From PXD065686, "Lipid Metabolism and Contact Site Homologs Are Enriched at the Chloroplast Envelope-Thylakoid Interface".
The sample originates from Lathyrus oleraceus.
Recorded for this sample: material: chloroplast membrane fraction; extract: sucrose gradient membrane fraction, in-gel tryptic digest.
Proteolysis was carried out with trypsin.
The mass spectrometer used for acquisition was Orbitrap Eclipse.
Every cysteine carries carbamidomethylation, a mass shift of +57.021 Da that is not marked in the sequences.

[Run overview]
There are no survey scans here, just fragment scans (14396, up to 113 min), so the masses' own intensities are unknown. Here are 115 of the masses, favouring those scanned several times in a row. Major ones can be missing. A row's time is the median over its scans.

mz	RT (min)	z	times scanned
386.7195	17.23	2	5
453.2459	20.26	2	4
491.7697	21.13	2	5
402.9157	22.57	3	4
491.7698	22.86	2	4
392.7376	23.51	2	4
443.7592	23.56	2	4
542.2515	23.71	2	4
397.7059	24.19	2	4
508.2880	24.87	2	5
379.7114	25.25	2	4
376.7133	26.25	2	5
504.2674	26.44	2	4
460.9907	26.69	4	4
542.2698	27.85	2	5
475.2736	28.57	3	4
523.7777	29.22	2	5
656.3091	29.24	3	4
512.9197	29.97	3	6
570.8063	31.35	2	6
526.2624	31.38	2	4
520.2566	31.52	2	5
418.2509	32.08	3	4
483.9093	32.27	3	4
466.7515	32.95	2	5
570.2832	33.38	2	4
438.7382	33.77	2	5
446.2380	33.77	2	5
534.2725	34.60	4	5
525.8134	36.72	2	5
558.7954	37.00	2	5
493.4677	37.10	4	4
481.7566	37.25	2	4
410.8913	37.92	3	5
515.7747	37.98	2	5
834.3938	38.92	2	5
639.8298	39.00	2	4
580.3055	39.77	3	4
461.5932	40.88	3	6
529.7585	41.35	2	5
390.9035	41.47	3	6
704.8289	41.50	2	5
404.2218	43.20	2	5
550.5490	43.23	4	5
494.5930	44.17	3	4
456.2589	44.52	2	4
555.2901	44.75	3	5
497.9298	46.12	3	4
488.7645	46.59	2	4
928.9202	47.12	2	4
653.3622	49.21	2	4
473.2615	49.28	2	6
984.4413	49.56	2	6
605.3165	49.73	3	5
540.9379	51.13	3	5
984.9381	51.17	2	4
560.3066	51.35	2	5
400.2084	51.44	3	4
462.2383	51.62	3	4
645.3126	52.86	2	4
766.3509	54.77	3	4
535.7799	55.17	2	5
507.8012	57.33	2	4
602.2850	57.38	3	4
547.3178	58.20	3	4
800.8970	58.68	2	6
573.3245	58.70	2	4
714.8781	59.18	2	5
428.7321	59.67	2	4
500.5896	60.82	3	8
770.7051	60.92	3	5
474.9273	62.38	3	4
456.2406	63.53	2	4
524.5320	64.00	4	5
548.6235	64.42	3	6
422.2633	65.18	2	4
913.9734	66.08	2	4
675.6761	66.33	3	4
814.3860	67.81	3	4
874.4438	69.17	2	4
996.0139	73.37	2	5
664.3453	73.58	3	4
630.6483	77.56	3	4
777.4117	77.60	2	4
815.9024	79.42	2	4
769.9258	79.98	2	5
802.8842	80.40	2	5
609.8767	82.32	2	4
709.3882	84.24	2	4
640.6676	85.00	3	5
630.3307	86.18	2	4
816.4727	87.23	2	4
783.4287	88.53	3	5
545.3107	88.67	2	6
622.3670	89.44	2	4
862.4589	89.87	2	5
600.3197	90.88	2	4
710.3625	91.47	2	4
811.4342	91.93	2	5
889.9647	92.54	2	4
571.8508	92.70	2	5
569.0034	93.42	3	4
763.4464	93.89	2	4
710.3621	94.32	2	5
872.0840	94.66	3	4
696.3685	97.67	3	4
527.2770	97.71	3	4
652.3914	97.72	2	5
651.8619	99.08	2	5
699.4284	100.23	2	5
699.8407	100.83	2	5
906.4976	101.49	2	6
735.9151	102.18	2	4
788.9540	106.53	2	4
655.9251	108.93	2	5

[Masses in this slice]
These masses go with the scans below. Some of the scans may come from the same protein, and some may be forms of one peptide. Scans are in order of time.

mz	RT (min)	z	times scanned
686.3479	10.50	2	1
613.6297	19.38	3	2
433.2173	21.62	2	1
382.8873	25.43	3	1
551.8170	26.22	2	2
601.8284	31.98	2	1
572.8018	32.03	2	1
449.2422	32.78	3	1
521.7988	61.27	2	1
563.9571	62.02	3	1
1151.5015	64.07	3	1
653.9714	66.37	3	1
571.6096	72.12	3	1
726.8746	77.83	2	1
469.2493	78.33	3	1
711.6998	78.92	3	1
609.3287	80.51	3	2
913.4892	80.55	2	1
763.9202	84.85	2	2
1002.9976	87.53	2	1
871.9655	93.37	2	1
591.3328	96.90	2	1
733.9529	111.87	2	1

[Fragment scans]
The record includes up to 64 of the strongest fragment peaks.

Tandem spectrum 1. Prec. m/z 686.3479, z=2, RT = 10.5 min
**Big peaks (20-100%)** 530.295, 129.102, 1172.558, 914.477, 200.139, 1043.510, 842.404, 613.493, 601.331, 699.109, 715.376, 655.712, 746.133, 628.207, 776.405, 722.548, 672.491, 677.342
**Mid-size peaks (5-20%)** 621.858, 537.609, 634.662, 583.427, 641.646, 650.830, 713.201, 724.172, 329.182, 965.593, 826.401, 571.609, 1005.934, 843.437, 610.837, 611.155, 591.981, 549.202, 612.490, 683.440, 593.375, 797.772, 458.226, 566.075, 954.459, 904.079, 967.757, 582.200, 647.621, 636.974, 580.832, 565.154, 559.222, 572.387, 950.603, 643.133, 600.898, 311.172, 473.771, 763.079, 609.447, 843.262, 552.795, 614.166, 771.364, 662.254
Rank 1: AKEEAQNAPGTQK (prob. 99%)
Source protein: DUF676 domain-containing protein (KIW84_071827, A0A9D4VKI8)
Marked peaks:
530.295 y5
601.331 y6
715.376 y7
843.437 y8
914.477 y9
1043.510 y10
1172.558 y11
650.830 y12²⁺
200.139 b2
329.182 b3
458.226 b4
771.364 b7
842.404 b8
129.102 y1-H2O
826.401 y8-NH3
311.172 b3-H2O
677.342 parent-H2O²⁺

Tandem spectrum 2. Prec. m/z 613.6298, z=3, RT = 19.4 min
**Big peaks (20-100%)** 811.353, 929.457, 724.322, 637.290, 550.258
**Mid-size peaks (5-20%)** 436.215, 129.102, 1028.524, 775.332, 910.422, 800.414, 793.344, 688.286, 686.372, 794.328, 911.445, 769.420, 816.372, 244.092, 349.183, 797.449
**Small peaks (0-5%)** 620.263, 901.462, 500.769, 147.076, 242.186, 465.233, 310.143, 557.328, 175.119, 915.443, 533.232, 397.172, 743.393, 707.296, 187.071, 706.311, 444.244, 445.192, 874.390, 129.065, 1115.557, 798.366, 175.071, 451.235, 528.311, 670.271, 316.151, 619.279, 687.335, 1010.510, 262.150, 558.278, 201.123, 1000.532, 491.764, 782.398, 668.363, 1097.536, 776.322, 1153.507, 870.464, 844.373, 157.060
Rank 1: LKSDLEGGEVSSSNSSSR (prob. 90%); KLSDLEGGEVSSSNSSSR (prob. 10%)
Source protein: ATP-dependent zinc metalloprotease FTSH 7 (KIW84_011674, A0A9D5BFK3)
Marked peaks, assuming the first:
175.119 y1
262.150 y2
349.183 y3
436.215 y4
550.258 y5
637.290 y6
724.322 y7
811.353 y8
910.422 y9
1153.507 y12
242.186 b2
444.244 b4
557.328 b5
686.372 b6
743.393 b7
800.414 b8
929.457 b9
465.233 b9²⁺
1028.524 b10
1115.557 b11
558.278 b11²⁺
533.232 y5-NH3
619.279 y6-H2O
620.263 y6-NH3
310.143 y6-H2O²⁺
706.311 y7-H2O
707.296 y7-NH3
793.344 y8-H2O
794.328 y8-NH3
397.172 y8-H2O²⁺
668.363 b6-H2O
782.398 b8-H2O
911.445 b9-H2O
1010.510 b10-H2O
901.462 a9
1000.532 a10
147.076 int. SS-CO
157.060 int. SS-H2O
175.071 int. SS
187.071 int. EG
244.092 int. EGG
316.151 int. SDL
445.192 int. SDLE

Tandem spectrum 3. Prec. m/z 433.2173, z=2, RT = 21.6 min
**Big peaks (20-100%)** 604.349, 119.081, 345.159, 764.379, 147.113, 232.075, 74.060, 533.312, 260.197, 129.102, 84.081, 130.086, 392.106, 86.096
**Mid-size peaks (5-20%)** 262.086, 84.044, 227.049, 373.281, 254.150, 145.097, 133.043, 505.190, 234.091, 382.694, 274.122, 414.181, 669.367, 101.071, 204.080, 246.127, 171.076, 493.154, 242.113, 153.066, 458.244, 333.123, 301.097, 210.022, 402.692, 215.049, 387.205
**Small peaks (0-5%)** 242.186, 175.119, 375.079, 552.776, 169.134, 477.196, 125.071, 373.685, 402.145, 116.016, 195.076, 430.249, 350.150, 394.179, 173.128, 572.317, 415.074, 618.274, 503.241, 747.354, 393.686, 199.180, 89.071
Rank 1: TCACLLK (prob. 99%)
Source protein: Violaxanthin de-epoxidase (KIW84_030223, A0A9D4XP18)
Marked peaks:
147.113 y1
260.197 y2
373.281 y3
533.312 y4
604.349 y5
764.379 y6
382.694 y6²⁺
262.086 b2
333.123 b3
493.154 b4
129.102 y1-H2O
130.086 y1-NH3
242.186 y2-H2O
747.354 y6-NH3
74.060 a1
234.091 a2
204.080 int. CA-CO
232.075 int. CA
246.127 int. CL-CO
274.122 int. CL
345.159 int. ACL
387.205 int. CLL
392.106 int. CAC
458.244 int. ACLL
505.190 int. CACL
84.081 imm. K-NH3
86.096 imm. L/I
133.043 imm. C(cam)

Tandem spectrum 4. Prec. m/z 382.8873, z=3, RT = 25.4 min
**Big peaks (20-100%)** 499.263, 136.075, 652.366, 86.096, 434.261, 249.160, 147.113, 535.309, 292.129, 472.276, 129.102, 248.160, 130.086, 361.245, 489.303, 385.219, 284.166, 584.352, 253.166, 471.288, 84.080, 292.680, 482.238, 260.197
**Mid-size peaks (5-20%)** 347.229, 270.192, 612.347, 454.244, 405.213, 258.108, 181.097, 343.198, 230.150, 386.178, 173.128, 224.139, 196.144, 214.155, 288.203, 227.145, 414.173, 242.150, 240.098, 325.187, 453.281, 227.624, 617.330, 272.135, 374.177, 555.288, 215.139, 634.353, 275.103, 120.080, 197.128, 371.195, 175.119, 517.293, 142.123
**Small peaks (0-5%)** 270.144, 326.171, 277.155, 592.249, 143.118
Rank 1: no reliable match

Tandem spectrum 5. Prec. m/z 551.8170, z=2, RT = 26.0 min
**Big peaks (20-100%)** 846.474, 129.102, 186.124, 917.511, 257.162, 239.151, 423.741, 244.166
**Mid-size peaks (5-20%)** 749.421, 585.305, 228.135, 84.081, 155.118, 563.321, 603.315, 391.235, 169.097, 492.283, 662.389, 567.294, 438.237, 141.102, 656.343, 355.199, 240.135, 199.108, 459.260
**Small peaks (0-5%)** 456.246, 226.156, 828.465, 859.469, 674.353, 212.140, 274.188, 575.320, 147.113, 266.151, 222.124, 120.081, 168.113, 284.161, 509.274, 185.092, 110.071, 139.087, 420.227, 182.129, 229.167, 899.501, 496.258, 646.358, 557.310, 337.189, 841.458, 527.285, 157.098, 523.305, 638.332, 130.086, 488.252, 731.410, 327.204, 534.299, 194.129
Rank 1: GKAPSVATFPK (prob. 99%)
Source protein: Uncharacterized protein (KIW84_064789, A0A9D4WFA7)
Marked peaks:
147.113 y1
244.166 y2
391.235 y3
492.283 y4
563.321 y5
662.389 y6
749.421 y7
846.474 y8
423.741 y8²⁺
917.511 y9
459.260 y9²⁺
523.305 y10²⁺
186.124 b2
257.162 b3
859.469 b9
129.102 y1-H2O
130.086 y1-NH3
226.156 y2-H2O
731.410 y7-H2O
828.465 y8-H2O
899.501 y9-H2O
168.113 b2-H2O
169.097 b2-NH3
239.151 b3-H2O
240.135 b3-NH3
337.189 b4-NH3
841.458 b9-H2O
229.167 a3
157.098 int. PS-CO
185.092 int. PS
266.151 int. PSV-H2O
284.161 int. PSV
355.199 int. APSV
456.246 int. PSVAT
603.315 int. PSVATF
84.081 imm. K-NH3
120.081 imm. F

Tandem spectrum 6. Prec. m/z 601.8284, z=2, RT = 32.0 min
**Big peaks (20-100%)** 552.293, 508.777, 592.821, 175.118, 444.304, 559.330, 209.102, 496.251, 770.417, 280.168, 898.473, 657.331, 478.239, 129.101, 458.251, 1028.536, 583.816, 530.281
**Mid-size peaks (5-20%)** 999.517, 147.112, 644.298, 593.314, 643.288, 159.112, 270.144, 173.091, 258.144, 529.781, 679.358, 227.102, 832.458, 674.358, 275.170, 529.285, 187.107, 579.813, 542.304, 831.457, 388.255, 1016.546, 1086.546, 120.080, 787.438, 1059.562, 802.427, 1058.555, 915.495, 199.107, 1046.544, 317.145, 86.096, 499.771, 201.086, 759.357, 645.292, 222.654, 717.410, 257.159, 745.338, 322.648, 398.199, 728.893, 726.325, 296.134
Rank 1: VSTGALDDIRR (prob. 99%)
Source protein: ATP-dependent zinc metalloprotease FTSH 7 (KIW84_011674, A0A9D5BFK3)
Marked peaks:
175.118 y1
444.304 y3
559.330 y4
674.358 y5
787.438 y6
915.495 y8
458.251 y8²⁺
1016.546 y9
508.777 y9²⁺
552.293 y10²⁺
187.107 b2
759.357 b8
1028.536 b10
542.304 y4-NH3
657.331 y5-NH3
770.417 y6-NH3
898.473 y8-NH3
999.517 y9-NH3
499.771 y9-H2O²⁺
1086.546 y10-NH3
270.144 b3-H2O
398.199 b5-H2O
159.112 a2
592.821 parent-H2O²⁺
593.314 parent-NH3²⁺
317.145 int. STGA
86.096 imm. L/I
Likely co-fragmented peptide: AHSSIM(ox)TPENTEVIQK/3 at m/z 600.97, with y1 147.112, b2 209.102, y2 275.170, b3 296.134, y3 388.255, b5 496.251, b6 643.288, y6 717.410, y7 831.457

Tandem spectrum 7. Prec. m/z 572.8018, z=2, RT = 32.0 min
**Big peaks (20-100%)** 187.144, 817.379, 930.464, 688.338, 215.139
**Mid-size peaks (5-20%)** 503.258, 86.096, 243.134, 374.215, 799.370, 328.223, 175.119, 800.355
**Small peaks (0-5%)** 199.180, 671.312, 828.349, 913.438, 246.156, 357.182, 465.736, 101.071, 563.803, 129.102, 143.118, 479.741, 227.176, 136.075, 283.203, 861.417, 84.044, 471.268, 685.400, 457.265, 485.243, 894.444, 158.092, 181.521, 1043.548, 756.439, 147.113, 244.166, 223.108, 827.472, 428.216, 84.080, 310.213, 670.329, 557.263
Rank 1: TLIENAEQAR (prob. 99%)
Source protein: 5'-3' exonuclease domain-containing protein (KIW84_073122, A0A9D4ZYI5)
Marked peaks:
175.119 y1
246.156 y2
374.215 y3
503.258 y4
688.338 y6
817.379 y7
930.464 y8
465.736 y8²⁺
1043.548 y9
215.139 b2
328.223 b3
457.265 b4
158.092 y1-NH3
485.243 y4-H2O
557.263 y5-NH3
670.329 y6-H2O
671.312 y6-NH3
799.370 y7-H2O
800.355 y7-NH3
913.438 y8-NH3
310.213 b3-H2O
187.144 a2
199.180 int. LI-CO
227.176 int. LI
243.134 int. IE
428.216 int. IENA
84.044 imm. E-H2O
86.096 imm. L/I
101.071 imm. Q

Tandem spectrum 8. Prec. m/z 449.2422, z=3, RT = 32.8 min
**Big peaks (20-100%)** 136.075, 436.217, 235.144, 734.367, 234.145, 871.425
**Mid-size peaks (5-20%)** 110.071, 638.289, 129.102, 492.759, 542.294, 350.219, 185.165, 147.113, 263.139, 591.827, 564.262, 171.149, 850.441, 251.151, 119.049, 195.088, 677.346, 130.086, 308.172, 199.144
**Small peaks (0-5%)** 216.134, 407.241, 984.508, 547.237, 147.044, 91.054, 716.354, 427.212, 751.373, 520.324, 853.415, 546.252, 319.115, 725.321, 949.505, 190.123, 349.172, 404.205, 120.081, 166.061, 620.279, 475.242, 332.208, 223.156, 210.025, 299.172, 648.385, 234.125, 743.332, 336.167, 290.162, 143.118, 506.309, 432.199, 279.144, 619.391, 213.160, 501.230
Rank 1: YVVIHGIQSDSK (prob. 99%)
Source protein: Photosynthetic NDH subunit of subcomplex B 1 (KIW84_076945, A0A9D4VZ51)
Marked peaks:
147.113 y1
234.145 y2
349.172 y3
564.262 y5
677.346 y6
734.367 y7
871.425 y8
436.217 y8²⁺
984.508 y9
492.759 y9²⁺
542.294 y10²⁺
591.827 y11²⁺
263.139 b2
129.102 y1-H2O
130.086 y1-NH3
216.134 y2-H2O
546.252 y5-H2O
547.237 y5-NH3
716.354 y7-H2O
853.415 y8-H2O
427.212 y8-H2O²⁺
235.144 a2
171.149 int. VV-CO
185.165 int. VI-CO
195.088 int. HG
199.144 int. VV
213.160 int. VI
223.156 int. IH-CO
251.151 int. IH
299.172 int. GIQ
308.172 int. IHG
350.219 int. VIH
407.241 int. VIHG
110.071 imm. H
136.075 imm. Y

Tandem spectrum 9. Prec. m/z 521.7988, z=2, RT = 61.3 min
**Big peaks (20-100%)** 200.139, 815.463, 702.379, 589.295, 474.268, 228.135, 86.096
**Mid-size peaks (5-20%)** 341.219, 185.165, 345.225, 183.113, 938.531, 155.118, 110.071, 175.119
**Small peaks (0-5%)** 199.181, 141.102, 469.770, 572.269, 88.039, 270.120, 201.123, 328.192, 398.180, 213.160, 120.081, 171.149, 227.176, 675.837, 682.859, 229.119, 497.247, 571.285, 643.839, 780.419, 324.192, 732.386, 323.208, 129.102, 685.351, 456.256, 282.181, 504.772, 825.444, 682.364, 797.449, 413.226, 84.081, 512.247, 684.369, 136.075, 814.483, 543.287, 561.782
Rank 1: unassigned

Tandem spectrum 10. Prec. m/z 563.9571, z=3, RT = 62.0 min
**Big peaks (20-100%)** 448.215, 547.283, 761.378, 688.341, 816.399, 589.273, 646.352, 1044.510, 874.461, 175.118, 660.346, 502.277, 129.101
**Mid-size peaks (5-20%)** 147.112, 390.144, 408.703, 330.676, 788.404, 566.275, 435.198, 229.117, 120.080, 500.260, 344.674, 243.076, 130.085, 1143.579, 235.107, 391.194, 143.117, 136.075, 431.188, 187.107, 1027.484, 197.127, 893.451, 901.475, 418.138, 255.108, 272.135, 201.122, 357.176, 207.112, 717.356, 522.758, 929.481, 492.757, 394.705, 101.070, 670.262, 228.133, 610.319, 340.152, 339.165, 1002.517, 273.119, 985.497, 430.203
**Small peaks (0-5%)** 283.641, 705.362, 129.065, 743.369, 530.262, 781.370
Rank 1: DRYPGVQIDVVGTDR (prob. 99%)
Source protein: Photosynthetic NDH subunit of subcomplex B 1 (KIW84_076945, A0A9D4VZ51)
Marked peaks:
175.118 y1
391.194 y3
448.215 y4
547.283 y5
646.352 y6
761.378 y7
874.461 y8
1002.517 y9
272.135 b2
435.198 b3
589.273 b5
688.341 b6
344.674 b6²⁺
816.399 b7
408.703 b7²⁺
929.481 b8
1044.510 b9
522.758 b9²⁺
1143.579 b10
273.119 y2-NH3
430.203 y4-H2O
431.188 y4-NH3
530.262 y5-NH3
743.369 y7-H2O
985.497 y9-NH3
492.757 y9-H2O²⁺
255.108 b2-NH3
1027.484 b9-NH3
660.346 a6
788.404 a7
201.122 int. ID-CO
228.133 int. VQ
229.117 int. ID
357.176 int. QID
610.319 int. PGVQID
101.070 imm. Q
136.075 imm. Y

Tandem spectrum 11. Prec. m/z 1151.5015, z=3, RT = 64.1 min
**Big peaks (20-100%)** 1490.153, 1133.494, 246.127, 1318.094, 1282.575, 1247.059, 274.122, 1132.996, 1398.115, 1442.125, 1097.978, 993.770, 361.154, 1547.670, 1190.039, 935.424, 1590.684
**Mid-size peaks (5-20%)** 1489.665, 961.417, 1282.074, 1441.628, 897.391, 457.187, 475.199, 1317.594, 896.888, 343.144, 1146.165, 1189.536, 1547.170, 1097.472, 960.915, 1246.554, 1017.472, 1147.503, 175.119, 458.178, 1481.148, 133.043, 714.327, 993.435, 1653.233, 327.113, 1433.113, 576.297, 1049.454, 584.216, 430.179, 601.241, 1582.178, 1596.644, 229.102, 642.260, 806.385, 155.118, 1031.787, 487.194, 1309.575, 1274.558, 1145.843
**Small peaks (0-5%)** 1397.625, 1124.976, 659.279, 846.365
Rank 1: CLSNPSCAANIACLQTCNNRPDETECQIR (prob. 99%)
Source protein: Violaxanthin de-epoxidase (KIW84_030223, A0A9D4XP18)
Marked peaks:
175.119 y1
576.297 y4
806.385 y6
935.424 y7
1147.503 y9
846.365 y13²⁺
896.888 y14²⁺
960.915 y15²⁺
1017.472 y16²⁺
1097.472 y17²⁺
1132.996 y18²⁺
1189.536 y19²⁺
1246.554 y20²⁺
1282.074 y21²⁺
1317.594 y22²⁺
1397.625 y23²⁺
1489.665 y25²⁺
274.122 b2
361.154 b3
475.199 b4
659.279 b6
1481.148 y25-NH3²⁺
343.144 b3-H2O
457.187 b4-H2O
642.260 b6-NH3
133.043 a1
246.127 a2
487.194 int. PSCAA
601.241 int. PSCAAN
897.391 y14²⁺ isotope
961.417 y15²⁺ isotope
1133.494 y18²⁺ isotope
1190.039 y19²⁺ isotope
1282.575 y21²⁺ isotope

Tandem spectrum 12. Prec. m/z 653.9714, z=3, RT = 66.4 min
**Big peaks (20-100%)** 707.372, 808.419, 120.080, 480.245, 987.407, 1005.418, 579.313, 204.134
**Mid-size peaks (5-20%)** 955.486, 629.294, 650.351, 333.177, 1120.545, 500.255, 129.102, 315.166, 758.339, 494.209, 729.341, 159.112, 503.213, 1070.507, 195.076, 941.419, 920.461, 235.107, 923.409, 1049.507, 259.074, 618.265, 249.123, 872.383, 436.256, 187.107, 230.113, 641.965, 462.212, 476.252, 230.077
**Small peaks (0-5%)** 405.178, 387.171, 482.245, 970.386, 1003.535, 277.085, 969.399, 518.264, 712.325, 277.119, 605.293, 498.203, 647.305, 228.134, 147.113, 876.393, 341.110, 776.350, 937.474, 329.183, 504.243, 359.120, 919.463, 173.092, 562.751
Rank 1: EM(ox)KLEENDFTGAVFEGK (prob. 99%)
Source protein: Large ribosomal subunit protein uL10c (KIW84_040229, A0A9D4X4R9)
Marked peaks:
147.113 y1
204.134 y2
333.177 y3
480.245 y4
579.313 y5
650.351 y6
707.372 y7
808.419 y8
955.486 y9
1070.507 y10
277.085 b2
405.178 b3
518.264 b4
647.305 b5
776.350 b6
1005.418 b8
503.213 b8²⁺
129.102 y1-H2O
187.107 y2-NH3
315.166 y3-H2O
937.474 y9-H2O
259.074 b2-H2O
387.171 b3-H2O
500.255 b4-H2O
629.294 b5-H2O
758.339 b6-H2O
872.383 b7-H2O
941.419 b8-CH4SO
987.407 b8-H2O
494.209 b8-H2O²⁺
618.265 b10-H2O²⁺
228.134 int. GAV
230.077 int. ND
230.113 int. TGA
249.123 int. FT
277.119 int. FE
329.183 int. TGAV
341.110 int. END-H2O
359.120 int. END
120.080 imm. F

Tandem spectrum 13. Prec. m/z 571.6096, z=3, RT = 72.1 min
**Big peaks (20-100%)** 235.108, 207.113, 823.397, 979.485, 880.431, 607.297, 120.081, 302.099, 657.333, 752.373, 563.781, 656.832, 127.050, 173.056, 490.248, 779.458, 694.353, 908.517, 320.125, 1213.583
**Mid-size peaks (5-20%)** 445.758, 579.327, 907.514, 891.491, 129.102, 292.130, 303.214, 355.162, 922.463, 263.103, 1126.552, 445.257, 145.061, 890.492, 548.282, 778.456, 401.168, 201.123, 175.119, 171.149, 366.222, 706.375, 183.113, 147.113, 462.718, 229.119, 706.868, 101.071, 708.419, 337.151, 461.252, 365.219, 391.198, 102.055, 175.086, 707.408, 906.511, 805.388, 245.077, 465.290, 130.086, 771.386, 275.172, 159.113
Rank 1: GDEVVSFGVEDFEKR (prob. 99%)
Source protein: 5'-3' exonuclease domain-containing protein (KIW84_073122, A0A9D4ZYI5)
Marked peaks:
175.119 y1
303.214 y2
579.327 y4
694.353 y5
823.397 y6
922.463 y7
979.485 y8
490.248 y8²⁺
1126.552 y9
563.781 y9²⁺
1213.583 y10
607.297 y10²⁺
656.832 y11²⁺
173.056 b2
302.099 b3
401.168 b4
805.388 y6-H2O
145.061 a2
201.123 int. EV-CO
207.113 int. SF-CO
229.119 int. EV
235.108 int. SF
245.077 int. DE
292.130 int. SFG
391.198 int. VSFG
102.055 imm. E
120.081 imm. F
657.333 y11²⁺ isotope
Likely co-fragmented peptide: DFGAGFSWQK/2 at m/z 571.77, with y1 147.113, b2 263.103, y2 275.172, b3 320.125, y3 461.252, y4 548.282, y6 752.373, y8 880.431

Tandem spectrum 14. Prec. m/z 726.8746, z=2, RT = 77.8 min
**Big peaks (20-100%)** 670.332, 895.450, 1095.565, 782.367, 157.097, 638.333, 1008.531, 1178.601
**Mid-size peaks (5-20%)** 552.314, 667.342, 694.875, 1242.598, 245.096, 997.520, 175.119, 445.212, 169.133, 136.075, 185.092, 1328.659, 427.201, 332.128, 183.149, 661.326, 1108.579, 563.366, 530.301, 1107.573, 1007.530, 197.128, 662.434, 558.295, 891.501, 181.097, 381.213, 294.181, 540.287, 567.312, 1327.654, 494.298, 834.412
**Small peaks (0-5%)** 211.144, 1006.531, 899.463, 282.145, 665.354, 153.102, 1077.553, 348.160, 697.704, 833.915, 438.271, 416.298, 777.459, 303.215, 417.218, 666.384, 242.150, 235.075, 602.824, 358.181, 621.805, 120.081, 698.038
Rank 1: LPM(ox)SIIDDYTIR (prob. 99%)
Source protein: 4Fe-4S ferredoxin-type domain-containing protein (KIW84_030702, A0A9D4XNU4)
Marked peaks:
175.119 y1
552.314 y4
667.342 y5
782.367 y6
895.450 y7
1008.531 y8
1095.565 y9
1242.598 y10
621.805 y10²⁺
670.332 y11²⁺
211.144 b2
358.181 b3
445.212 b4
558.295 b5
1077.553 y9-H2O
1178.601 y10-CH4SO
638.333 y11-CH4SO²⁺
661.326 y11-H2O²⁺
294.181 b3-CH4SO
427.201 b4-H2O
540.287 b5-H2O
183.149 a2
417.218 a4
530.301 a5
694.875 parent-CH4SO²⁺
235.075 int. M(ox)S
245.096 int. PM(ox)
332.128 int. PM(ox)S
348.160 int. M(ox)SI
136.075 imm. Y
Likely co-fragmented peptide: SPPVLQEVGYTDNDVFIKR/3 at m/z 726.38, with b2 185.092, b3 282.145, y2 303.215, b4 381.213, y3 416.298, b5 494.298, y4 563.366, y5 662.434, y6 777.459, y7 891.501, y8 1006.531, y9 1107.573

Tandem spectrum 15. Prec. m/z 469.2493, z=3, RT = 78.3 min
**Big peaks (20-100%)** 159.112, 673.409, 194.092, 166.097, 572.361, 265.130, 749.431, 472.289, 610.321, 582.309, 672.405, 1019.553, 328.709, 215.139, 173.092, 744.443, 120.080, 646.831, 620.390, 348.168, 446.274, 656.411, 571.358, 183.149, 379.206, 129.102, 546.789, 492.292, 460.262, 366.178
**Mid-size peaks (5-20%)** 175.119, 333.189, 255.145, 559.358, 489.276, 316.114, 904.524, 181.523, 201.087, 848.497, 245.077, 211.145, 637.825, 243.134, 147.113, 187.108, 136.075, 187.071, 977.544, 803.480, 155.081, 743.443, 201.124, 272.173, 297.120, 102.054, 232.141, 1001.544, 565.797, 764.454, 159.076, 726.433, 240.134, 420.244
Rank 1: LEADEVEKLFGR (prob. 99%)
Source protein: Violaxanthin de-epoxidase (KIW84_030223, A0A9D4XP18)
Marked peaks:
175.119 y1
232.141 y2
379.206 y3
492.292 y4
620.390 y5
749.431 y6
848.497 y7
977.544 y8
489.276 y8²⁺
546.789 y9²⁺
582.309 y10²⁺
646.831 y11²⁺
243.134 b2
637.825 y11-H2O²⁺
215.139 a2
316.114 int. EAD
446.274 int. KLFG
102.054 imm. E
120.080 imm. F

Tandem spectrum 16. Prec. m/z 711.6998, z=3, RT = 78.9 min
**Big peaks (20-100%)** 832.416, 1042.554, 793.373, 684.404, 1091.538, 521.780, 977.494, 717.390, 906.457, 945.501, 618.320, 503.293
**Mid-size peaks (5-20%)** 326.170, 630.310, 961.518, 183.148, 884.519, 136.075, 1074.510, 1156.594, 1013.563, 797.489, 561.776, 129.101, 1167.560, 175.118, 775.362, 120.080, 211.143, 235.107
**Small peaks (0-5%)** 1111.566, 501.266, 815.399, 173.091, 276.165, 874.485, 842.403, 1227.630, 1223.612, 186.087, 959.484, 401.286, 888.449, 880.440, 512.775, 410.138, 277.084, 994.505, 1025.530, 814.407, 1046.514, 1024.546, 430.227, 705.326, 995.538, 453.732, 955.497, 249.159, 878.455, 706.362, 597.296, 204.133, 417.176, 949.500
Rank 1: KTAEAEYLANPLDVDNLTR (prob. 99%)
Source protein: Mitochondrial import receptor subunit tom20 (KIW84_012257, A0A9D5GWG0)
Marked peaks:
175.118 y1
276.165 y2
503.293 y4
618.320 y5
717.390 y6
832.416 y7
945.501 y8
1042.554 y9
521.780 y9²⁺
1156.594 y10
1227.630 y11
430.227 b4
501.266 b5
630.310 b6
793.373 b7
906.457 b8
453.732 b8²⁺
977.494 b9
1091.538 b10
814.407 y7-H2O
1024.546 y9-H2O
1025.530 y9-NH3
512.775 y9-H2O²⁺
775.362 b7-H2O
888.449 b8-H2O
959.484 b9-H2O
1074.510 b10-NH3
949.500 a9
173.091 int. TA
183.148 int. PL-CO
186.087 int. AN
211.143 int. PL
326.170 int. PLD
136.075 imm. Y

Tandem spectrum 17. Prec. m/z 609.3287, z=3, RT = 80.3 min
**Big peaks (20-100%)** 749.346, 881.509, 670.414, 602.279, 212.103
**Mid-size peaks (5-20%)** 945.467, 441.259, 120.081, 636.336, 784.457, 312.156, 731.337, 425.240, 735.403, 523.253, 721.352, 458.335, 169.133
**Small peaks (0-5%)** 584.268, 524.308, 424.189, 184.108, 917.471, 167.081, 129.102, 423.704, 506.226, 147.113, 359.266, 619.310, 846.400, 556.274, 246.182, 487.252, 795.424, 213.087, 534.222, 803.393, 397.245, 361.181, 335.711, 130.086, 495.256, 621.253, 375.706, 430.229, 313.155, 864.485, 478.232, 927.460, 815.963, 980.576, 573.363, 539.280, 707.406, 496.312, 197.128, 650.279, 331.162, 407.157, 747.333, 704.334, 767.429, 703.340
Rank 1: KSDVGDFPVPNPDVLVK (prob. 99%)
Source protein: Violaxanthin de-epoxidase (KIW84_030223, A0A9D4XP18)
Marked peaks:
147.113 y1
246.182 y2
359.266 y3
458.335 y4
573.363 y5
670.414 y6
335.711 y6²⁺
784.457 y7
881.509 y8
441.259 y8²⁺
980.576 y9
331.162 b3
430.229 b4
487.252 b5
602.279 b6
749.346 b7
846.400 b8
423.704 b8²⁺
945.467 b9
129.102 y1-H2O
130.086 y1-NH3
767.429 y7-NH3
864.485 y8-NH3
313.155 b3-H2O
584.268 b6-H2O
731.337 b7-H2O
927.460 b9-H2O
721.352 a7
917.471 a9
169.133 int. PV-CO
184.108 int. PN-CO
197.128 int. PV
212.103 int. PN
213.087 int. PD
312.156 int. PDV
425.240 int. PDVL
523.253 int. PNPDV
524.308 int. PDVLV
636.336 int. PNPDVL
120.081 imm. F

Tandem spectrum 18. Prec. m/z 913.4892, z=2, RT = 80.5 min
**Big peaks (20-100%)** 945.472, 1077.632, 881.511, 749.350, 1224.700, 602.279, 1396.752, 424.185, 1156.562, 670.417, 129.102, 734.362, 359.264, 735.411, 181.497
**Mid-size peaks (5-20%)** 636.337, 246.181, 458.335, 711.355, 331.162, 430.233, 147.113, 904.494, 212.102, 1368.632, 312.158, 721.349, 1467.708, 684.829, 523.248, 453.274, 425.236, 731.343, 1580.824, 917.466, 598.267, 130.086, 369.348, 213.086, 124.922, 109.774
The same neutral mass as scan 17, at another charge and at about the same time. The peaks in common include scan 17's b7, b9, y1, y2, y3, y4, y6 and y8.
Rank 1: KSDVGDFPVPNPDVLVK (prob. 99%)
Source protein: Violaxanthin de-epoxidase (KIW84_030223, A0A9D4XP18)
Marked peaks:
147.113 y1
246.181 y2
359.264 y3
458.335 y4
670.417 y6
881.511 y8
1077.632 y10
1224.700 y11
1396.752 y13
331.162 b3
430.233 b4
602.279 b6
749.350 b7
945.472 b9
1156.562 b11
1368.632 b13
684.829 b13²⁺
1467.708 b14
734.362 b14²⁺
129.102 y1-H2O
130.086 y1-NH3
731.343 b7-H2O
721.349 a7
904.494 parent-H2O²⁺
212.102 int. PN
213.086 int. PD
312.158 int. PDV
424.185 int. PNPD
523.248 int. PNPDV
636.337 int. PNPDVL

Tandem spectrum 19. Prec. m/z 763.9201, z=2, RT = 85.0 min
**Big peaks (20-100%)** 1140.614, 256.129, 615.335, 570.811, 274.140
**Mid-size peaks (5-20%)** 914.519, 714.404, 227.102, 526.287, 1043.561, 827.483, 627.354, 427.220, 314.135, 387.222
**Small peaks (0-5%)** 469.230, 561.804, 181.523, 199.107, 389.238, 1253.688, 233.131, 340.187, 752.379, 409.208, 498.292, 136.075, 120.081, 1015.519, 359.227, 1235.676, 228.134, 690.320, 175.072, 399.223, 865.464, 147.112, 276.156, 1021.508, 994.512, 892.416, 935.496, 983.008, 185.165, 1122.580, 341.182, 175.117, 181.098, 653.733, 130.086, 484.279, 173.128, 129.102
Rank 1: SSVLPESIVPELEK (prob. 99%)
Source protein: Violaxanthin de-epoxidase (KIW84_030223, A0A9D4XP18)
Marked peaks:
147.112 y1
276.156 y2
389.238 y3
615.335 y5
714.404 y6
827.483 y7
914.519 y8
1043.561 y9
1140.614 y10
570.811 y10²⁺
1253.688 y11
627.354 y11²⁺
175.072 b2
274.140 b3
387.222 b4
484.279 b5
129.102 y1-H2O
130.086 y1-NH3
561.804 y10-H2O²⁺
1235.676 y11-H2O
256.129 b3-H2O
359.227 a4
199.107 int. PE-CO
227.102 int. PE
314.135 int. PES
340.187 int. LPE
427.220 int. LPES
469.230 int. PELE
526.287 int. PESIV

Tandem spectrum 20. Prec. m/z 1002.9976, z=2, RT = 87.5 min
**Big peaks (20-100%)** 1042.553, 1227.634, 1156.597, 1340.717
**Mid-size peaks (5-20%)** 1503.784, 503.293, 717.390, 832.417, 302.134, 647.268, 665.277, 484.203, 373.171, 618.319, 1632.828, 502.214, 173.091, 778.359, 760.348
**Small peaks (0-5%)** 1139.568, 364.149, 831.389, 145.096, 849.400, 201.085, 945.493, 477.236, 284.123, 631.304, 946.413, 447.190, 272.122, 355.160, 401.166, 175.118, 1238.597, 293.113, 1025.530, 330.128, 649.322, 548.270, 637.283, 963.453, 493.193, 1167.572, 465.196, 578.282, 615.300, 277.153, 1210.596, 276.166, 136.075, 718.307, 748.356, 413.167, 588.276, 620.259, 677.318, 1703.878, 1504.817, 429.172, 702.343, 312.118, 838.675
Against scan 16, the neutral mass is about 128.10 Da lighter. Recurring here: scan 16's y4, y5, y6, y7, y8, y9, y10 and y11. Moved by the same mass: scan 16's b4 to 302.134 (b3 here), b5 to 373.171 (b4 here), b6 to 502.214 (b5 here), b7 to 665.277 (b6 here), b8 to 778.359 (b7 here).
Rank 1: TAEAEYLANPLDVDNLTR (prob. 99%)
Source protein: Mitochondrial import receptor subunit tom20 (KIW84_012257, A0A9D5GWG0)
Marked peaks:
175.118 y1
276.166 y2
503.293 y4
618.319 y5
717.390 y6
832.417 y7
945.493 y8
1042.553 y9
1156.597 y10
1227.634 y11
1340.717 y12
1503.784 y13
1632.828 y14
1703.878 y15
173.091 b2
302.134 b3
373.171 b4
502.214 b5
665.277 b6
778.359 b7
849.400 b8
963.453 b9
1025.530 y9-NH3
1139.568 y10-NH3
1210.596 y11-NH3
284.123 b3-H2O
355.160 b4-H2O
484.203 b5-H2O
647.268 b6-H2O
760.348 b7-H2O
831.389 b8-H2O
946.413 b9-NH3
145.096 a2
637.283 a6
201.085 int. AE
272.122 int. AEA
277.153 int. YL
293.113 int. EY
312.118 int. EAE-H2O
330.128 int. EAE
364.149 int. AEY
401.166 int. AEAE
477.236 int. AEYL
493.193 int. EAEY
136.075 imm. Y

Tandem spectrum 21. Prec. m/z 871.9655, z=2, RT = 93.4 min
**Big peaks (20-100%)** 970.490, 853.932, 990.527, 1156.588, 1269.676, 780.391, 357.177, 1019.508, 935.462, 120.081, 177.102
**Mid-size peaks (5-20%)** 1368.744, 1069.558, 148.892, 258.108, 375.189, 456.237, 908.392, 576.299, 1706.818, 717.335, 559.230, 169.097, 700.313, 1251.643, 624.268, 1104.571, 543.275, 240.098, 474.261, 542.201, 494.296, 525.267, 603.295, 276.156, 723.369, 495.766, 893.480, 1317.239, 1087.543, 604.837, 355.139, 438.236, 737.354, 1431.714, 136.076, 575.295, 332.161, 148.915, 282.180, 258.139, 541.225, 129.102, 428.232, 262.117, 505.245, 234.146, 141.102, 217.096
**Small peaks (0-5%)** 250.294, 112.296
Rank 1: SSTVVLSVPYSEFLSK (prob. 90%)
Source protein: ATP-dependent zinc metalloprotease FTSH 7 (KIW84_011674, A0A9D5BFK3)
Marked peaks:
234.146 y2
494.296 y4
970.490 y8
1069.558 y9
1156.588 y10
1269.676 y11
1368.744 y12
375.189 b4
474.261 b5
129.102 y1-H2O
258.108 b3-H2O
357.177 b4-H2O
624.268 int. PYSEF
737.354 int. PYSEFL
120.081 imm. F
136.076 imm. Y
Likely co-fragmented peptide: GFGGSGNPAYPGGPFFNPLGFGKDEK/3 at m/z 872.08, with b3 262.117, y2 276.156, y5 576.299, y6 723.369, y7 780.391, y8 893.480, b10 908.392, y9 990.527, y10 1104.571, y11 1251.643

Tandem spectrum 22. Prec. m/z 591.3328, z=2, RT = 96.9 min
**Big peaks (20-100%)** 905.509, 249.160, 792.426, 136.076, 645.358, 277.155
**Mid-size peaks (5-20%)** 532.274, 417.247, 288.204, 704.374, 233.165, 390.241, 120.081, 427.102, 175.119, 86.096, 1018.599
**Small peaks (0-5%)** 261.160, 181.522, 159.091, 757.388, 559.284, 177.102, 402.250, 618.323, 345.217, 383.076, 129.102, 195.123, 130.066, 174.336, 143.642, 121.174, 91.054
Rank 1: YLLFIDELR (prob. 99%)
Source protein: ATP-dependent zinc metalloprotease FTSH 7 (KIW84_011674, A0A9D5BFK3)
Marked peaks:
175.119 y1
288.204 y2
417.247 y3
532.274 y4
645.358 y5
792.426 y6
905.509 y7
1018.599 y8
277.155 b2
390.241 b3
249.160 a2
233.165 int. LF-CO
261.160 int. LF
86.096 imm. L/I
120.081 imm. F
136.076 imm. Y

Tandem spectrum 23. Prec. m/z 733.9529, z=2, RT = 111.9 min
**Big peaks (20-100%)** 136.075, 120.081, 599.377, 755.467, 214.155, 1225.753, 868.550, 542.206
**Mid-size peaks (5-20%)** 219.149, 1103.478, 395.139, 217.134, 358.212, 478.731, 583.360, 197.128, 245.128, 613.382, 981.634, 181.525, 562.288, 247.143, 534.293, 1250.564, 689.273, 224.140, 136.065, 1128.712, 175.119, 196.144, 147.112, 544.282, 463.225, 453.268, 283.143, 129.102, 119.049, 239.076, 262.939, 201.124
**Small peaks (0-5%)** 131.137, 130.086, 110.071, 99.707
Rank 1: QLPFLLGVPILEK (prob. 99%)
Source protein: DUF676 domain-containing protein (KIW84_071827, A0A9D4VKI8)
Marked peaks:
147.112 y1
599.377 y5
755.467 y7
868.550 y8
981.634 y9
1128.712 y10
1225.753 y11
613.382 y11²⁺
129.102 y1-H2O
130.086 y1-NH3
224.140 b2-H2O
214.155 a2
358.212 int. LPF
453.268 int. PILE
120.081 imm. F

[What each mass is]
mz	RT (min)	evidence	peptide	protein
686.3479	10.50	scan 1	AKEEAQNAPGTQK	DUF676 domain-containing protein (A0A9D4VKI8)
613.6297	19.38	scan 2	LKSDLEGGEVSSSNSSSR	ATP-dependent zinc metalloprotease FTSH 7 (A0A9D5BFK3)
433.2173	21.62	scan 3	TCACLLK	Violaxanthin de-epoxidase (A0A9D4XP18)
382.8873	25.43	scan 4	unknown	-
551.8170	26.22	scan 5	GKAPSVATFPK	Uncharacterized protein (A0A9D4WFA7)
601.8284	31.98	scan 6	VSTGALDDIRR	ATP-dependent zinc metalloprotease FTSH 7 (A0A9D5BFK3)
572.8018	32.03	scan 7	TLIENAEQAR	5'-3' exonuclease domain-containing protein (A0A9D4ZYI5)
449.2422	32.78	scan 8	YVVIHGIQSDSK	Photosynthetic NDH subunit of subcomplex B 1 (A0A9D4VZ51)
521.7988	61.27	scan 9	unknown	-
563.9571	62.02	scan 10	DRYPGVQIDVVGTDR	Photosynthetic NDH subunit of subcomplex B 1 (A0A9D4VZ51)
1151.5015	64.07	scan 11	CLSNPSCAANIACLQTCNNRPDETECQIR	Violaxanthin de-epoxidase (A0A9D4XP18)
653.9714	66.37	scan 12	EM(ox)KLEENDFTGAVFEGK	Large ribosomal subunit protein uL10c (A0A9D4X4R9)
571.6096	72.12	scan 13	GDEVVSFGVEDFEKR	5'-3' exonuclease domain-containing protein (A0A9D4ZYI5)
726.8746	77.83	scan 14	LPM(ox)SIIDDYTIR	4Fe-4S ferredoxin-type domain-containing protein (A0A9D4XNU4)
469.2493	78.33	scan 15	LEADEVEKLFGR	Violaxanthin de-epoxidase (A0A9D4XP18)
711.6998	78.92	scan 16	KTAEAEYLANPLDVDNLTR	Mitochondrial import receptor subunit tom20 (A0A9D5GWG0)
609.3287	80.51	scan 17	KSDVGDFPVPNPDVLVK	Violaxanthin de-epoxidase (A0A9D4XP18)
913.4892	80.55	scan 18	KSDVGDFPVPNPDVLVK	Violaxanthin de-epoxidase (A0A9D4XP18)
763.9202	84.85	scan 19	SSVLPESIVPELEK	Violaxanthin de-epoxidase (A0A9D4XP18)
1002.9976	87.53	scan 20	TAEAEYLANPLDVDNLTR	Mitochondrial import receptor subunit tom20 (A0A9D5GWG0)
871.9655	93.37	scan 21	SSTVVLSVPYSEFLSK	ATP-dependent zinc metalloprotease FTSH 7 (A0A9D5BFK3)
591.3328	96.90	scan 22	YLLFIDELR	ATP-dependent zinc metalloprotease FTSH 7 (A0A9D5BFK3)
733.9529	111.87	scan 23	QLPFLLGVPILEK	DUF676 domain-containing protein (A0A9D4VKI8)

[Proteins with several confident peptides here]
- Scans 1 and 23: 2 peptides of DUF676 domain-containing protein (KIW84_071827, A0A9D4VKI8). These scans cover residues 243-255 and 369-381 of its 457 residues.
- Scans 2, 6, 21 and 22: 4 peptides of ATP-dependent zinc metalloprotease FTSH 7 (KIW84_011674, A0A9D5BFK3). These scans cover residues 175-190, 210-227, 636-644 and 665-675 of its 801 residues.
- Scans 3, 11, 15, 17, 18 and 19: 5 peptides of Violaxanthin de-epoxidase (KIW84_030223, A0A9D4XP18). These scans cover residues 129-135, 144-172, 199-215, 339-352 and 448-459 of its 467 residues.
- Scans 7 and 13: 2 peptides of 5'-3' exonuclease domain-containing protein (KIW84_073122, A0A9D4ZYI5). These scans cover residues 288-302 and 364-373 of its 442 residues.
- Scans 8 and 10: 2 peptides of Photosynthetic NDH subunit of subcomplex B 1 (KIW84_076945, A0A9D4VZ51). These scans cover residues 150-164 and 314-325 of its 469 residues.
- Scans 16 and 20: 2 peptides of Mitochondrial import receptor subunit tom20 (KIW84_012257, A0A9D5GWG0). These scans cover residues 19-37 of its 205 residues.